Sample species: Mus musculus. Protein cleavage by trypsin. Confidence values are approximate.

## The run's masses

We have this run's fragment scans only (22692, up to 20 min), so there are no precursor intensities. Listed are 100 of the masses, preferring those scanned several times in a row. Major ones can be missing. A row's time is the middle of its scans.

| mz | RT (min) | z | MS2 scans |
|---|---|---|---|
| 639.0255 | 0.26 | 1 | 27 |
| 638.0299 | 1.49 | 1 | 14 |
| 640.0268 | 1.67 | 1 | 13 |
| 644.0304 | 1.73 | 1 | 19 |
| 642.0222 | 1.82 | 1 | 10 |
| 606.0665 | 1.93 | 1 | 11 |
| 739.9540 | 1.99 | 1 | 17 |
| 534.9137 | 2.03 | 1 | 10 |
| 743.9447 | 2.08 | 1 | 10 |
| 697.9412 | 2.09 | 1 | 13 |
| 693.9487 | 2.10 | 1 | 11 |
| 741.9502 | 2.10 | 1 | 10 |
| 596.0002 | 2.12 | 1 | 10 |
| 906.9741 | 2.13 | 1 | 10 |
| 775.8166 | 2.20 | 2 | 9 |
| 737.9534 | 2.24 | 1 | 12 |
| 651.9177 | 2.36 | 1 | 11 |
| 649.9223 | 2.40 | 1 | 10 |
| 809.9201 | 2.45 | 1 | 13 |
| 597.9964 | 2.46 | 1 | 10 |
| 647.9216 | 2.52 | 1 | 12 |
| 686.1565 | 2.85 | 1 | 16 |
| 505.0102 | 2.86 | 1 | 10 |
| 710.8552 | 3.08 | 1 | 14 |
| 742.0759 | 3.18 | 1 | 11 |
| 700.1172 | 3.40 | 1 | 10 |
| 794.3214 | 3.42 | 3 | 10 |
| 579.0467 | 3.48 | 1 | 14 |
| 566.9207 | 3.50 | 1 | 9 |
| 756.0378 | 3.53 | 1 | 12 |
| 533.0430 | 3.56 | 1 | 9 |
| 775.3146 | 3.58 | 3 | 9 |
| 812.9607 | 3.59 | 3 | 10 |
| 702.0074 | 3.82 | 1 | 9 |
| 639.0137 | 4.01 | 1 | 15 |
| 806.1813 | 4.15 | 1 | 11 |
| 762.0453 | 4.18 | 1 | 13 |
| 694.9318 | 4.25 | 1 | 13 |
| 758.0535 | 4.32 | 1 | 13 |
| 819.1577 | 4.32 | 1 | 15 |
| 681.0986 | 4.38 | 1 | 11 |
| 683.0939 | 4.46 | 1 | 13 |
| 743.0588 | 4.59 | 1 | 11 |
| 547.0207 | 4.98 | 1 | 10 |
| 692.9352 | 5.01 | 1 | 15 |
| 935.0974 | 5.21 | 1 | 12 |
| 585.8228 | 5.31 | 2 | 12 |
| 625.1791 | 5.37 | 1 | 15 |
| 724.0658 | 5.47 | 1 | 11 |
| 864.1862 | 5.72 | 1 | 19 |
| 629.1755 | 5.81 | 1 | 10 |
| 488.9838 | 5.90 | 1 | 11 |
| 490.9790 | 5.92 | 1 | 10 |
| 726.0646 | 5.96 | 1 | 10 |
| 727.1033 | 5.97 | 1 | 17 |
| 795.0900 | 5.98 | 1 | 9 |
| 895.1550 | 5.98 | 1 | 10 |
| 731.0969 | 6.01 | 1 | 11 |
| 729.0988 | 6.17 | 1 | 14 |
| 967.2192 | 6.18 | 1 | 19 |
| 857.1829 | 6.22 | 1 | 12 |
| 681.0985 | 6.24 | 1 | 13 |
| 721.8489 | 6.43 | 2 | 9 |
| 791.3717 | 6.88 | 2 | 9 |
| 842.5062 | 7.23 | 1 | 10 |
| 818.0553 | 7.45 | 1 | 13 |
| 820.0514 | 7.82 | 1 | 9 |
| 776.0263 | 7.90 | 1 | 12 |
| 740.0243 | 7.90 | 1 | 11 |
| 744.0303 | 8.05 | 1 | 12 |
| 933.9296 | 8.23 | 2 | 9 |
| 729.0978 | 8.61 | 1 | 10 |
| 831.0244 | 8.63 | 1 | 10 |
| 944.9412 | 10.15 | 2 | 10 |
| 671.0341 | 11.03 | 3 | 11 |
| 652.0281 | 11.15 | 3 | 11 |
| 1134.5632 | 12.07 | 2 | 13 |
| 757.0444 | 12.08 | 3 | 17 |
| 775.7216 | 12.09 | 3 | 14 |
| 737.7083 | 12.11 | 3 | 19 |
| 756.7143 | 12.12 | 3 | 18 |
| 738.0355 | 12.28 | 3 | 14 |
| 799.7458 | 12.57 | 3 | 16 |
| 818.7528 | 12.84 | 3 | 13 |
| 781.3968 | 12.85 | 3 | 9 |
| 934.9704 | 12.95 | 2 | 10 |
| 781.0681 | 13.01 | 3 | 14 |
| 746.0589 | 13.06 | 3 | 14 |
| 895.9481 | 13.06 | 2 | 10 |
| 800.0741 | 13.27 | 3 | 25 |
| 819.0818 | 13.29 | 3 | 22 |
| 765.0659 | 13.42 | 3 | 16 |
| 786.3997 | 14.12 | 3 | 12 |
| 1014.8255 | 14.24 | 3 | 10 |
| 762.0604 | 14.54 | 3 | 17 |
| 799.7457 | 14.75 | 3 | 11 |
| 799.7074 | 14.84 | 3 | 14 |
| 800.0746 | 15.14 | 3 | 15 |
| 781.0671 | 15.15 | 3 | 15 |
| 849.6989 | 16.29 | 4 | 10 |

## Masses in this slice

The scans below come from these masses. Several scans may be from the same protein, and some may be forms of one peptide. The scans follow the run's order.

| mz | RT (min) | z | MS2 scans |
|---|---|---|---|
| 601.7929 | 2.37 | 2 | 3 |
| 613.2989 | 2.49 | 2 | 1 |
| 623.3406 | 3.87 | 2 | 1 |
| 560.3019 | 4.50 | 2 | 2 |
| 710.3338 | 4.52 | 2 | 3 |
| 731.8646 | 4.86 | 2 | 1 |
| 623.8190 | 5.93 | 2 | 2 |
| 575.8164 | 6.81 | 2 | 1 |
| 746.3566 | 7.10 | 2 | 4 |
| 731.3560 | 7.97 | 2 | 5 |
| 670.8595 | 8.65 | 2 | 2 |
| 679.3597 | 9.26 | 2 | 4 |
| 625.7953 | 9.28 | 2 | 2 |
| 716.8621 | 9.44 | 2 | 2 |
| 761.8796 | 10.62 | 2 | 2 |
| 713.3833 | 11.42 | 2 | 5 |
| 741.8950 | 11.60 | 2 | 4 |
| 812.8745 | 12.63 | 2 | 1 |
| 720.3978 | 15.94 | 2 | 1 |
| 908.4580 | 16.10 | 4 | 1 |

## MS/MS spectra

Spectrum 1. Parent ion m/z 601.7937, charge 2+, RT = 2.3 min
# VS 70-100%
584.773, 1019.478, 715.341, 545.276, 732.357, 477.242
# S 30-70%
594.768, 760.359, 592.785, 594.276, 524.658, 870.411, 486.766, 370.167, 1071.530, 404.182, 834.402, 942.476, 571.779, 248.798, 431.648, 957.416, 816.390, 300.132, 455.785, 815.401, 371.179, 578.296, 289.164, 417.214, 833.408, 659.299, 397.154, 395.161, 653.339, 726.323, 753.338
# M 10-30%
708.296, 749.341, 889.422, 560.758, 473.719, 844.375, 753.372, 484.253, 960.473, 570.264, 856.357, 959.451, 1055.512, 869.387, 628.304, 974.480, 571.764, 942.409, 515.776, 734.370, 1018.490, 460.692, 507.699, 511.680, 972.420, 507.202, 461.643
Plausible peptides: no peptide assigned

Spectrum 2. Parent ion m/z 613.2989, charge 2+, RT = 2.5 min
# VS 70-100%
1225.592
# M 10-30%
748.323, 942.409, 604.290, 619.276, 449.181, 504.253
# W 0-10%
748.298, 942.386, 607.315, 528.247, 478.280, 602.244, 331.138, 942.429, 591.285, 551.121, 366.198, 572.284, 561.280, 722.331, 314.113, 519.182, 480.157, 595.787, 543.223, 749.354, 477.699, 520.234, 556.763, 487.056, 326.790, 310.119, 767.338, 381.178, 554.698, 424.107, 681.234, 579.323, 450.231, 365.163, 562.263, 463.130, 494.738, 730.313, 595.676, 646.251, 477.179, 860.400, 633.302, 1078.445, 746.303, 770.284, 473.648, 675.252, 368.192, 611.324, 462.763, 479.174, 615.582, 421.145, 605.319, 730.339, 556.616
Plausible peptides: {"LGIH(cam)EDSQNR": "90%"}
From: Heat shock protein HSP 90-alpha (Hsp90aa1, P07901)
What each peak is: 478.280 b4, 504.253 y4, 528.247 y8^2, 556.763 y9^2, 579.323 a5, 602.244 y5-17, 604.290 p-18^2, 607.315 b5, 619.276 y5, 730.313 y6-18, 748.323 y6, 942.409 y7, 1225.592 p

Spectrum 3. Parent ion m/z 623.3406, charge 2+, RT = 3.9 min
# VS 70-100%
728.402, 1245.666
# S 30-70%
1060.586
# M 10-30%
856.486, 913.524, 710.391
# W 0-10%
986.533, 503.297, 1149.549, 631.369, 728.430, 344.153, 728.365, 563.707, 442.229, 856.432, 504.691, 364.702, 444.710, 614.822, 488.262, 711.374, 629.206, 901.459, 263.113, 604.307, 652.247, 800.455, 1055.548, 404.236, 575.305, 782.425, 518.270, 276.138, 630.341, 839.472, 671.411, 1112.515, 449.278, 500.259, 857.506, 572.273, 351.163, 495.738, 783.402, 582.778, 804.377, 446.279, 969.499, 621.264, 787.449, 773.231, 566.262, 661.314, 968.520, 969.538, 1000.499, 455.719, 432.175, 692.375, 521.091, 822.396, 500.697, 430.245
Plausible peptides: {"(cam)-GAFGKPQGTVAR": "75%", "something unlisted": "25%"}
From: Large ribosomal subunit protein uL16-like (Rpl10l, P86048) (or a close relative), if the peptide is right
What each peak is: 364.702 y7^2, 430.245 int(FGKP), 442.229 b9-18^2, 446.279 y4, 500.259 b5-18, 503.297 y5, 518.270 b5, 614.822 p-17^2, 710.391 y7-18, 711.374 y7-17, 728.402 y7, 839.472 y8-17, 856.486 y8, 901.459 b9, 913.524 y9, 1060.586 y10, 1245.666 p

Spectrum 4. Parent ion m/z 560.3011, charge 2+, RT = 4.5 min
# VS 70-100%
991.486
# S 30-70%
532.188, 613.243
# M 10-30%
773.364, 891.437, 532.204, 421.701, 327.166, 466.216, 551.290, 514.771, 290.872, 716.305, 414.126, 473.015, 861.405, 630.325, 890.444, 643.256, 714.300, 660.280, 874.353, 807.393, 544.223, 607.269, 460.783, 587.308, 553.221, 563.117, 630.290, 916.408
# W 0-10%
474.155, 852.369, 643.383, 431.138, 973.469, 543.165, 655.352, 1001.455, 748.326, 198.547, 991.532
Plausible peptides: {"KTDDAEISIK": "98%"}
From: Piwi-like protein 2 (Piwil2, Q8CDG1)
What each peak is: 327.166 b3-18, 421.701 b8-18^2, 431.138 int(DDAE), 551.290 p-18^2, 643.256 b6-17, 660.280 b6, 773.364 b7, 890.444 y8, 973.469 b9, 991.486 y9

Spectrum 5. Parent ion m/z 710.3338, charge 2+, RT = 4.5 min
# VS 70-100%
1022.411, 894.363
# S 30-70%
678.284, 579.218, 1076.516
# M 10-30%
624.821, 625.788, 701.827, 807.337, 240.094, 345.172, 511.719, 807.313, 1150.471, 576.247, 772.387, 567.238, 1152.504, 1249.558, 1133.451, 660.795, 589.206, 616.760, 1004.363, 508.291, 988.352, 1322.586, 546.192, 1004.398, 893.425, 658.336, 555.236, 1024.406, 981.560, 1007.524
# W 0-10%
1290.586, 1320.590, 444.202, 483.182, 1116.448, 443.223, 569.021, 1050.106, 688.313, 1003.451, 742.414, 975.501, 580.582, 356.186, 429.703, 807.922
Plausible peptides: {"VAVQQSEVC(cam)EDR": "99%"}
From: Serine/threonine-protein kinase Nek1 (Nek1, P51954)
What each peak is: 443.223 int(VQQS), 508.291 b5-18, 511.719 y8^2, 567.238 y9-17^2, 579.218 y4, 616.760 y10-17^2, 660.795 y11^2, 678.284 y5, 701.827 p-17^2, 807.337 y6, 894.363 y7, 1004.398 y8-18, 1022.411 y8, 1133.451 y9-17, 1150.471 y9, 1249.558 y10, 1320.590 y11

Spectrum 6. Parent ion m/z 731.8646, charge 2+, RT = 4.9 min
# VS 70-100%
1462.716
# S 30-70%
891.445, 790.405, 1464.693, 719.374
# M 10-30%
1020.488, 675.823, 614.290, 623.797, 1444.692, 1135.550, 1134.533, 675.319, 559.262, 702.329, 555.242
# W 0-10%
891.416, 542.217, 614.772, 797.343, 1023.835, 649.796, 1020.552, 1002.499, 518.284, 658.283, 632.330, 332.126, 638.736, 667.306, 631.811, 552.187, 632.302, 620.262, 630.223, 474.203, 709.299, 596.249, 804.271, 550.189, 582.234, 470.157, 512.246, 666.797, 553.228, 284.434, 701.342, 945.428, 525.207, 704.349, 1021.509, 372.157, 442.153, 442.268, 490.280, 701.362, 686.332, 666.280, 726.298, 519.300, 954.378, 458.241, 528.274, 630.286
Plausible peptides: {"ISQNETASNELTR": "99%"}
From: Piwi-like protein 2 (Piwil2, Q8CDG1)
What each peak is: 518.284 y4, 555.242 b5-17, 559.262 y10-17^2, 631.811 y11^2, 632.330 y5, 666.797 y12-17^2, 675.319 y12^2, 701.362 y6-18, 702.329 y6-17, 719.374 y6, 790.405 y7, 891.445 y8, 945.428 b9, 1002.499 y9-18, 1020.488 y9, 1134.533 y10, 1462.716 p

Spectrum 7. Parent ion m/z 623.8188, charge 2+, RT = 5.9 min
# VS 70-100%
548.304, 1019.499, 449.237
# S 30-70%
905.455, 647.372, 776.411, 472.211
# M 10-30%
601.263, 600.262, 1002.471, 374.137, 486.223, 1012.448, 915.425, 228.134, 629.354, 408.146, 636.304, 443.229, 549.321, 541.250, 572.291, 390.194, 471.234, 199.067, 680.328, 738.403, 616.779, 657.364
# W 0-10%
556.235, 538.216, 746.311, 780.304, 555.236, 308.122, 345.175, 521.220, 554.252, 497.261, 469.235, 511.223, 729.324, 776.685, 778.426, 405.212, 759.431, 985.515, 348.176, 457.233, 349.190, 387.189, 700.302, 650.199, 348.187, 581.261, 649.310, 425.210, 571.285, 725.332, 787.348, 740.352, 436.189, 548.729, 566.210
Plausible peptides: {"(cam)-GLNEEVVTGSGK": "65%", "something unlisted": "35%"}
From: ATP-dependent RNA helicase DDX4 (Ddx4, Q61496), if the peptide is right
What each peak is: 228.134 b2, 345.175 int(VTGS), 348.187 y4, 449.237 y5, 486.223 int(LNEE), 548.304 y6, 600.262 b5, 647.372 y7, 776.411 y8, 905.455 y9, 1002.471 y10-17, 1019.499 y10

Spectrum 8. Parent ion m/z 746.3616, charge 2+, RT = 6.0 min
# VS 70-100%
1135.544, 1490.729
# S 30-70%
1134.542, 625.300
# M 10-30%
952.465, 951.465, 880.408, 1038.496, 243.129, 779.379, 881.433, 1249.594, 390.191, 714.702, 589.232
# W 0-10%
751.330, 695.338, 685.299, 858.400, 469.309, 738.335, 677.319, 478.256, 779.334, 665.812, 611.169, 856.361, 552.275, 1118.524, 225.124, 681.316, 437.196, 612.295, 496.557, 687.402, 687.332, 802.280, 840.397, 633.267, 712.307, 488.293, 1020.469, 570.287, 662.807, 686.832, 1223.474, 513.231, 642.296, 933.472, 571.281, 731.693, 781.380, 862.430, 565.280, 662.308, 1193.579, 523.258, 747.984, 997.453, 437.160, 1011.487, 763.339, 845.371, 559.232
Plausible peptides: {"EINPSATVDSTETK": "99%"}
From: Serine/threonine-protein kinase Nek1 (Nek1, P51954)
What each peak is: 225.124 b2-18, 390.191 y7^2, 437.196 b4-17, 478.256 y4, 523.258 b5-18, 565.280 y5, 612.295 b6, 625.300 y12^2, 662.308 y6-18, 695.338 b7-18, 779.379 y7, 862.430 y8-18, 951.465 y9, 952.465 y9 M+1, 997.453 b10-17, 1020.469 y10-18, 1038.496 y10, 1118.524 y11-17, 1135.544 y11, 1249.594 y12

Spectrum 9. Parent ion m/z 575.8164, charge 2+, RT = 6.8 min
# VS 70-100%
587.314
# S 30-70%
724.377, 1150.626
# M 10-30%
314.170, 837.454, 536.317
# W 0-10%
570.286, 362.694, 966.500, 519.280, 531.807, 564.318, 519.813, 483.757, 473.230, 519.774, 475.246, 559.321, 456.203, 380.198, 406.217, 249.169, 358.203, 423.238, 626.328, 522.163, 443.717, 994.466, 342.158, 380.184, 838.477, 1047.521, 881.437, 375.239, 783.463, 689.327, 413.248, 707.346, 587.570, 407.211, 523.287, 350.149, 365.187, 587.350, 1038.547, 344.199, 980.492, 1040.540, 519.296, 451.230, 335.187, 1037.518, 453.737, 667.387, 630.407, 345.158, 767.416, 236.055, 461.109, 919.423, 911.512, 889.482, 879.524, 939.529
Plausible peptides: {"LAELHPDISR": "99%"}
From: RNA-binding protein 44 (Rbm44, Q3V089)
What each peak is: 314.170 b3, 350.149 int(HPD), 358.203 y3-17, 362.694 y6^2, 375.239 y3, 380.198 int(ELH), 451.230 int(AELH), 473.230 y4-17, 475.246 y8-17^2, 483.757 y8^2, 519.280 y9^2, 564.318 b5, 570.286 y5-17, 587.314 y5, 707.346 y6-17, 724.377 y6, 837.454 y7, 889.482 b8, 966.500 y8, 1037.518 y9, 1150.626 p

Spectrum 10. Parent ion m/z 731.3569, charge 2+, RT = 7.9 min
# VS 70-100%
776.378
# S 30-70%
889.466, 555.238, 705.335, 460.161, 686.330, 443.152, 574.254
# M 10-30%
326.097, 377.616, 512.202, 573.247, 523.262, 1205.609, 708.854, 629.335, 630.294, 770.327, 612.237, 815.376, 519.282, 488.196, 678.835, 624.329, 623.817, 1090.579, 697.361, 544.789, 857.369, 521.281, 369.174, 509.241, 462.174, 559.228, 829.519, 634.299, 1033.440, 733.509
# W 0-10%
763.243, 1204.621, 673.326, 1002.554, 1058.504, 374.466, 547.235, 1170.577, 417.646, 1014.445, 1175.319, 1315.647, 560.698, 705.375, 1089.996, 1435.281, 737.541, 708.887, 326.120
Plausible peptides: {"(cam)-AEDSLLAADETAAK": "75%", "something unlisted": "25%"}
From: Tropomyosin 1, alpha (Tpm1, F8WID5), if the peptide is right
What each peak is: 460.161 b4, 519.282 y5, 555.238 b5-18, 573.247 b5, 634.299 y6, 686.330 b6, 705.335 y7, 776.378 y8, 889.466 y9, 1002.554 y10, 1204.621 y12, 1315.647 y13-18

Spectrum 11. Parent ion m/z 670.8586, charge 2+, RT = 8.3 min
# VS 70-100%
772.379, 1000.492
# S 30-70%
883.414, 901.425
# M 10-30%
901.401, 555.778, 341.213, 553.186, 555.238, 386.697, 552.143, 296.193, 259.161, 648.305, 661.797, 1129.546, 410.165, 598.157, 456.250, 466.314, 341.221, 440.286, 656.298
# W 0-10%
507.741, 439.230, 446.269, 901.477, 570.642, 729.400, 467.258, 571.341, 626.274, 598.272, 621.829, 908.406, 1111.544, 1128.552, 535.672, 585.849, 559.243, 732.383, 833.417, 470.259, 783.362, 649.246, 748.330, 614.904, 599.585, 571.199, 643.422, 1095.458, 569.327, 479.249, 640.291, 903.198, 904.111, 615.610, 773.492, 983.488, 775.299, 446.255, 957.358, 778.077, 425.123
Plausible peptides: {"VLQVEPDNDLAK": "90%"}
From: Sperm-associated antigen 1 (Spag1, Q80ZX8)
What each peak is: 341.221 b3, 386.697 y7^2, 440.286 b4, 446.255 y4, 470.259 int(LQVE), 555.238 int(PDNDL), 555.778 y10-18^2, 569.327 b5, 626.274 int(PDNDLA), 772.379 y7, 883.414 y8-18, 901.425 y8, 1000.492 y9, 1128.552 y10

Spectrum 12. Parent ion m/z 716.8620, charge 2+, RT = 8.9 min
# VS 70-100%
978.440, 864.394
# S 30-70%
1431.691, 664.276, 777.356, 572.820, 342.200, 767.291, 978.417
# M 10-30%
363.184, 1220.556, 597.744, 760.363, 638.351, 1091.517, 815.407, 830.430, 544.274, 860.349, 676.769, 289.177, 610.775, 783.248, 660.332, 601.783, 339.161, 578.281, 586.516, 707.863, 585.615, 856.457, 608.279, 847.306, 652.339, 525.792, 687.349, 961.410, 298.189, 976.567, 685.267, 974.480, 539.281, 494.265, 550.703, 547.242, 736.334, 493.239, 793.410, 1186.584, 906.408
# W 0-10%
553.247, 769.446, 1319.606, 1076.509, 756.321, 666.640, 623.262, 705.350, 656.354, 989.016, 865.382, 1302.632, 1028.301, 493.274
Plausible peptides: {"IVELNSIGDEDTK": "99%"}
From: Tetratricopeptide repeat protein 41 (Ttc41, Q692V3)
What each peak is: 342.200 b3, 363.184 y3, 601.783 y11-18^2, 610.775 y11^2, 638.351 b6-18, 656.354 b6, 660.332 y12^2, 664.276 y6, 707.863 p-18^2, 769.446 b7, 777.356 y7, 864.394 y8, 961.410 y9-17, 978.440 y9, 1091.517 y10, 1220.556 y11, 1319.606 y12

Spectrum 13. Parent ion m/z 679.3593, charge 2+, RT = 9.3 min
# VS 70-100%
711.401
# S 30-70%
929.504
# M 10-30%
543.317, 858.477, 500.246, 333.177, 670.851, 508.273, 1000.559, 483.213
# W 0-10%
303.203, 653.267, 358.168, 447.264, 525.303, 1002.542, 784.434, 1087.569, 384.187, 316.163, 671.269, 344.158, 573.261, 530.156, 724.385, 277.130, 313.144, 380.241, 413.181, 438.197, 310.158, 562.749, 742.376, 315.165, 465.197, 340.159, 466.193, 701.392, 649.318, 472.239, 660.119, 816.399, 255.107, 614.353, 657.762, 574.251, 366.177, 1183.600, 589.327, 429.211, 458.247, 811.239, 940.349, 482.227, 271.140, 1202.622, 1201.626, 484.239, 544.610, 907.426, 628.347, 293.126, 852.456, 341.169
Plausible peptides: {"AQASAAPKAGTATGR": "50%", "something unlisted": "50%"}
From: ATP synthase F(1) complex catalytic subunit beta, mitochondrial (Atp5f1b, P56480), if the peptide is right
What each peak is: 271.140 b3, 316.163 y3-17, 340.159 b4-18, 358.168 b4, 429.211 b5, 482.227 b6-18, 483.213 b6-17, 500.246 b6, 670.851 p-17^2, 858.477 y9, 929.504 y10, 1000.559 y11, 1087.569 y12, 1183.600 b14

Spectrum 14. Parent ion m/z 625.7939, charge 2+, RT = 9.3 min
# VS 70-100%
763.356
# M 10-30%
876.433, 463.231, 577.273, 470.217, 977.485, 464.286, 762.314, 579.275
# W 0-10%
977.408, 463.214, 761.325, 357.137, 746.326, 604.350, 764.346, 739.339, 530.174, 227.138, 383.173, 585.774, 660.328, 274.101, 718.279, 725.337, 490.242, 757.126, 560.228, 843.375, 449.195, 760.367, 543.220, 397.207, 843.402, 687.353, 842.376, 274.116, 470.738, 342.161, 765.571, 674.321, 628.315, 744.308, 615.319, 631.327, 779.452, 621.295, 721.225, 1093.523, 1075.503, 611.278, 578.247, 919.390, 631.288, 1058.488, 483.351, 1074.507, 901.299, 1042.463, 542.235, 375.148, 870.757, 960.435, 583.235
Plausible peptides: {"SADTLWNM(cam)QK": "70%", "something unlisted": "30%"}
From: L-lactate dehydrogenase C chain (Ldhc, P00342), if the peptide is right
What each peak is: 274.101 b3, 357.137 b4-18, 375.148 b4, 463.231 y3, 470.217 b5-18, 577.273 y4, 674.321 b6, 746.326 y5-17, 763.356 y5, 876.433 y6, 977.485 y7, 1074.507 y8-18

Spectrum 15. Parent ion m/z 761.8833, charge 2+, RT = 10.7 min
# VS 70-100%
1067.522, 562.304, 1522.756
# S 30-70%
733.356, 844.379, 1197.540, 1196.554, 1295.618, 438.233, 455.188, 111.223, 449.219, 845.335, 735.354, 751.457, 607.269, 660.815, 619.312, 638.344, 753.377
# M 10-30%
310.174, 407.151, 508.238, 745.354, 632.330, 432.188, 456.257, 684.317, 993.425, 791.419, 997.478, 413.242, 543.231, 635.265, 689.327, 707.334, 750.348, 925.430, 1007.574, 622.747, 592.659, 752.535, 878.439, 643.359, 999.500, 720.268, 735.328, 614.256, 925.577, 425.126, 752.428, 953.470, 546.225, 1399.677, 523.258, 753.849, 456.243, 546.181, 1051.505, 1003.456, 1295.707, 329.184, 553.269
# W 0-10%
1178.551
Plausible peptides: {"QVVEGGYEVLNM(cam)K": "75%", "something unlisted": "25%"}
From: L-lactate dehydrogenase C chain (Ldhc, P00342), if the peptide is right
What each peak is: 310.174 b3-17, 432.188 y3-17, 438.233 b4-18, 449.219 y3, 456.243 b4, 553.269 b6-17, 562.304 y4, 689.327 y12-17^2, 733.356 b7, 753.377 p-17^2, 844.379 b8-18, 953.470 y7, 1067.522 y9, 1178.551 y10-18, 1196.554 y10, 1295.618 y11, 1522.756 p

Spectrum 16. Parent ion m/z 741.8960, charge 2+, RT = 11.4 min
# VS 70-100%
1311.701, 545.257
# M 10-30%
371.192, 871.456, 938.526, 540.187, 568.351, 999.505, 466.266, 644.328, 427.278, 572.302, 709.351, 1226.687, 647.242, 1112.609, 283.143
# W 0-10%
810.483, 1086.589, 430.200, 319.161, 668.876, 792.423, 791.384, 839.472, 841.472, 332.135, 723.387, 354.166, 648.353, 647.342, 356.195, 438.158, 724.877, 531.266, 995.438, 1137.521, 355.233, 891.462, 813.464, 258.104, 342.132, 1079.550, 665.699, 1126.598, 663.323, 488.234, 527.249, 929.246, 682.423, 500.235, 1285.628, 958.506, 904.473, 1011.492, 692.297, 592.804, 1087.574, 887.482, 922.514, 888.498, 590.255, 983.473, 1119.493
Plausible peptides: {"EQLIQNLVPED(cam)K": "65%", "EQLIQNLVPE(cam)DK": "5%", "something unlisted": "30%"}
Positional isomers that this scan does not fully resolve.
From: L-lactate dehydrogenase C chain (Ldhc, P00342), if the peptide is right
What each peak is (best match): 258.104 b2, 319.161 y2, 354.166 b3-17, 355.233 int(QLI), 356.195 int(IQN), 371.192 b3, 430.200 y3-18, 466.266 b4-18, 527.249 y4-18, 545.257 y4, 644.328 y5, 709.351 b6-17, 839.472 b7, 871.456 y7, 938.526 b8, 999.505 y8, 1112.609 y9

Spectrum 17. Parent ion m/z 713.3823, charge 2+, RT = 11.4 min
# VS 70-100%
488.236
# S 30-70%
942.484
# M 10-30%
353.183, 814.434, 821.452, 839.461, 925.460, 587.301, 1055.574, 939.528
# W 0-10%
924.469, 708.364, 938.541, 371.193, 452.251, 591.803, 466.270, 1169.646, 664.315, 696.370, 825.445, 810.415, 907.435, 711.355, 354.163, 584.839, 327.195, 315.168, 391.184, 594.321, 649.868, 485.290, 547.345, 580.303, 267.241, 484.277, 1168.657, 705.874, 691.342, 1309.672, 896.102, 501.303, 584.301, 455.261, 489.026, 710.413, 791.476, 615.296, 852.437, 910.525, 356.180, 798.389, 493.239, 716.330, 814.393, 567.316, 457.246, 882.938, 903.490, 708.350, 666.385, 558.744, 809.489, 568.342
Plausible peptides: {"EQLIQNLVPEDK": "99%"}
From: L-lactate dehydrogenase C chain (Ldhc, P00342)
What each peak is: 353.183 b3-18, 354.163 b3-17, 371.193 b3, 391.184 y3, 455.261 int(QNLV), 466.270 b4-18, 484.277 b4, 488.236 y4, 584.839 y10^2, 587.301 y5, 594.321 b5-18, 708.364 b6-18, 814.434 y7, 821.452 b7-18, 839.461 b7, 924.469 y8-18, 925.460 y8-17, 938.541 b8, 942.484 y8, 1055.574 y9, 1168.657 y10

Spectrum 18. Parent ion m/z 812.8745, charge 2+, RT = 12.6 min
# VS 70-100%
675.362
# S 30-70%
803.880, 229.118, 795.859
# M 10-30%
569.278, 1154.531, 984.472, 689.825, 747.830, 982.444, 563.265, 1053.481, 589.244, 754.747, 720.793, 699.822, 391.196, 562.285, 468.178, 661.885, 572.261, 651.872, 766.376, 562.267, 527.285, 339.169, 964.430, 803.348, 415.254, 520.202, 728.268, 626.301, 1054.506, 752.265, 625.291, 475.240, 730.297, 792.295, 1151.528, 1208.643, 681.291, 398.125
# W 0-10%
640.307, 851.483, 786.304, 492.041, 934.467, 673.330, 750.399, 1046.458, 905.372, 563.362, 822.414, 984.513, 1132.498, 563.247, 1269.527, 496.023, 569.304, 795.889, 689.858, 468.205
Plausible peptides: {"LDQNTAC(cam)FISGWGR": "99%"}
From: Transmembrane protease serine 12 (Tmprss12, Q3V0Q7)
What each peak is: 229.118 b2, 339.169 b3-18, 475.240 y4, 562.267 y5, 572.261 b5, 625.291 b6-18, 675.362 y6, 689.825 y12-18^2, 747.830 y13-17^2, 786.304 b7-17, 803.880 p-18^2, 822.414 y7, 964.430 y8-18, 982.444 y8, 1046.458 b9-17, 1053.481 y9, 1132.498 b10-18, 1154.531 y10

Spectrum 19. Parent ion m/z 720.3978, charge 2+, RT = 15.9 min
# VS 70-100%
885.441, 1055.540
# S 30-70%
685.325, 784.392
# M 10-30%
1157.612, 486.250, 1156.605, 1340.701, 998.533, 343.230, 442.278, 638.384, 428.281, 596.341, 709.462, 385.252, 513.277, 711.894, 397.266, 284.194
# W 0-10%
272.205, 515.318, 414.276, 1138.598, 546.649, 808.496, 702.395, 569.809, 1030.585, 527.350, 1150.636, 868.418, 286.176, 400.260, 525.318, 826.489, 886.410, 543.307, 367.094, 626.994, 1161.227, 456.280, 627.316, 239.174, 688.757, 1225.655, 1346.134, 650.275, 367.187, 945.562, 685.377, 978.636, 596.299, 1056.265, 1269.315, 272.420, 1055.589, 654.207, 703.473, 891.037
Plausible peptides: {"VALTGLTVAEYFR": "99%"}
From: ATP synthase F(1) complex catalytic subunit beta, mitochondrial (Atp5f1b, P56480)
What each peak is: 284.194 b3, 286.176 int(ALT), 385.252 b4, 569.809 y10-18^2, 638.384 b7-18, 685.325 y5, 711.894 p-17^2, 784.392 y6, 808.496 b9-18, 826.489 b9, 868.418 y7-17, 885.441 y7, 998.533 y8, 1055.540 y9, 1138.598 y10-18, 1156.605 y10, 1157.612 y10 M+1, 1340.701 y12

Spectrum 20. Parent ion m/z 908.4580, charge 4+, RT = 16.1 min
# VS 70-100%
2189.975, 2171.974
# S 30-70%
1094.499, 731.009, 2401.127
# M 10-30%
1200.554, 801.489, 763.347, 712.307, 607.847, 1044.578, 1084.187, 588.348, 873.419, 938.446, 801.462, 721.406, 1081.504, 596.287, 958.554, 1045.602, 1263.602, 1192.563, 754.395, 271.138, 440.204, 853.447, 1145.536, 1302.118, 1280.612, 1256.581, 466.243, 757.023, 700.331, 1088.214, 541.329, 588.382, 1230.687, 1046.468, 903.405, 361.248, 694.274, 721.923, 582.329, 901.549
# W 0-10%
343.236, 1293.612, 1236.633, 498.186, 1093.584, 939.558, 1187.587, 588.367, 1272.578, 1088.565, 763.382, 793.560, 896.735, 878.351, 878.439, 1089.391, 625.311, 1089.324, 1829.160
Plausible peptides: {"LGVNPTSC(cam)HGWVLGEHGDSSVPIWSGVN(deam)VAGVTLK": "35%", "something unlisted": "65%"}
From: L-lactate dehydrogenase C chain (Ldhc, P00342), if the peptide is right
What each peak is: 271.138 int(GVN), 343.236 y3-18, 361.248 y3, 582.329 b6, 588.367 y6, 721.406 y14^2, 901.549 y9, 958.554 y10, 1045.602 y11, 1200.554 b23^2, 1293.612 b24^2, 2171.974 b21-18, 2189.975 b21

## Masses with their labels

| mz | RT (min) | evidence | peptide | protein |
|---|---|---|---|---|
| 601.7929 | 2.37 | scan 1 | unassigned | - |
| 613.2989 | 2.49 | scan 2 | LGIH(cam)EDSQNR | Hsp90aa1 |
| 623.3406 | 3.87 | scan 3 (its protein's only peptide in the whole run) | (cam)-GAFGKPQGTVAR (uncertain) | Rpl10l (or a close relative), if the peptide is right (rests on one peptide) |
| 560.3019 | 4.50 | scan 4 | KTDDAEISIK | Piwil2 |
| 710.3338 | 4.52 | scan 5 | VAVQQSEVC(cam)EDR | Nek1 |
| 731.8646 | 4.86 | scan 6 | ISQNETASNELTR | Piwil2 |
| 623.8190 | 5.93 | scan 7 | (cam)-GLNEEVVTGSGK (uncertain) | Ddx4, if the peptide is right |
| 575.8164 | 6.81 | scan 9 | LAELHPDISR | Rbm44 |
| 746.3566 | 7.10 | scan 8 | EINPSATVDSTETK | Nek1 |
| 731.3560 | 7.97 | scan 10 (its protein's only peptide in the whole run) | (cam)-AEDSLLAADETAAK (uncertain) | Tpm1, if the peptide is right (rests on one peptide) |
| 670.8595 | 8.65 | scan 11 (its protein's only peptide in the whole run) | VLQVEPDNDLAK | Spag1 (rests on one peptide) |
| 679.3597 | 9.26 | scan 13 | AQASAAPKAGTATGR (uncertain) | Atp5f1b, if the peptide is right |
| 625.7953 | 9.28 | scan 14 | SADTLWNM(cam)QK (uncertain) | Ldhc, if the peptide is right |
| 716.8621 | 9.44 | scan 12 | IVELNSIGDEDTK | Ttc41 |
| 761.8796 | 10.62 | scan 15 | QVVEGGYEVLNM(cam)K (uncertain) | Ldhc, if the peptide is right |
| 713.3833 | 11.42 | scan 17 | EQLIQNLVPEDK | Ldhc |
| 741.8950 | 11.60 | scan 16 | EQLIQNLVPED(cam)K (uncertain) | Ldhc, if the peptide is right |
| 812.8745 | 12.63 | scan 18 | LDQNTAC(cam)FISGWGR | Tmprss12 |
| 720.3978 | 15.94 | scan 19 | VALTGLTVAEYFR | Atp5f1b |
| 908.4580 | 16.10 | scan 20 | LGVNPTSC(cam)HGWVLGEHGDSSVPIWSGVN(deam)VAGVTLK (only a guess) | Ldhc, if the peptide is right |

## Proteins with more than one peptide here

- Scans 4 and 6: 2 peptides of Piwi-like protein 2 (Piwil2, Q8CDG1). These scans cover residues 294-303 and 537-549 of its 971 residues.
- Scans 5 and 8: 2 peptides of Serine/threonine-protein kinase Nek1 (Nek1, P51954). These scans cover residues 811-824 and 887-898 of its 1203 residues.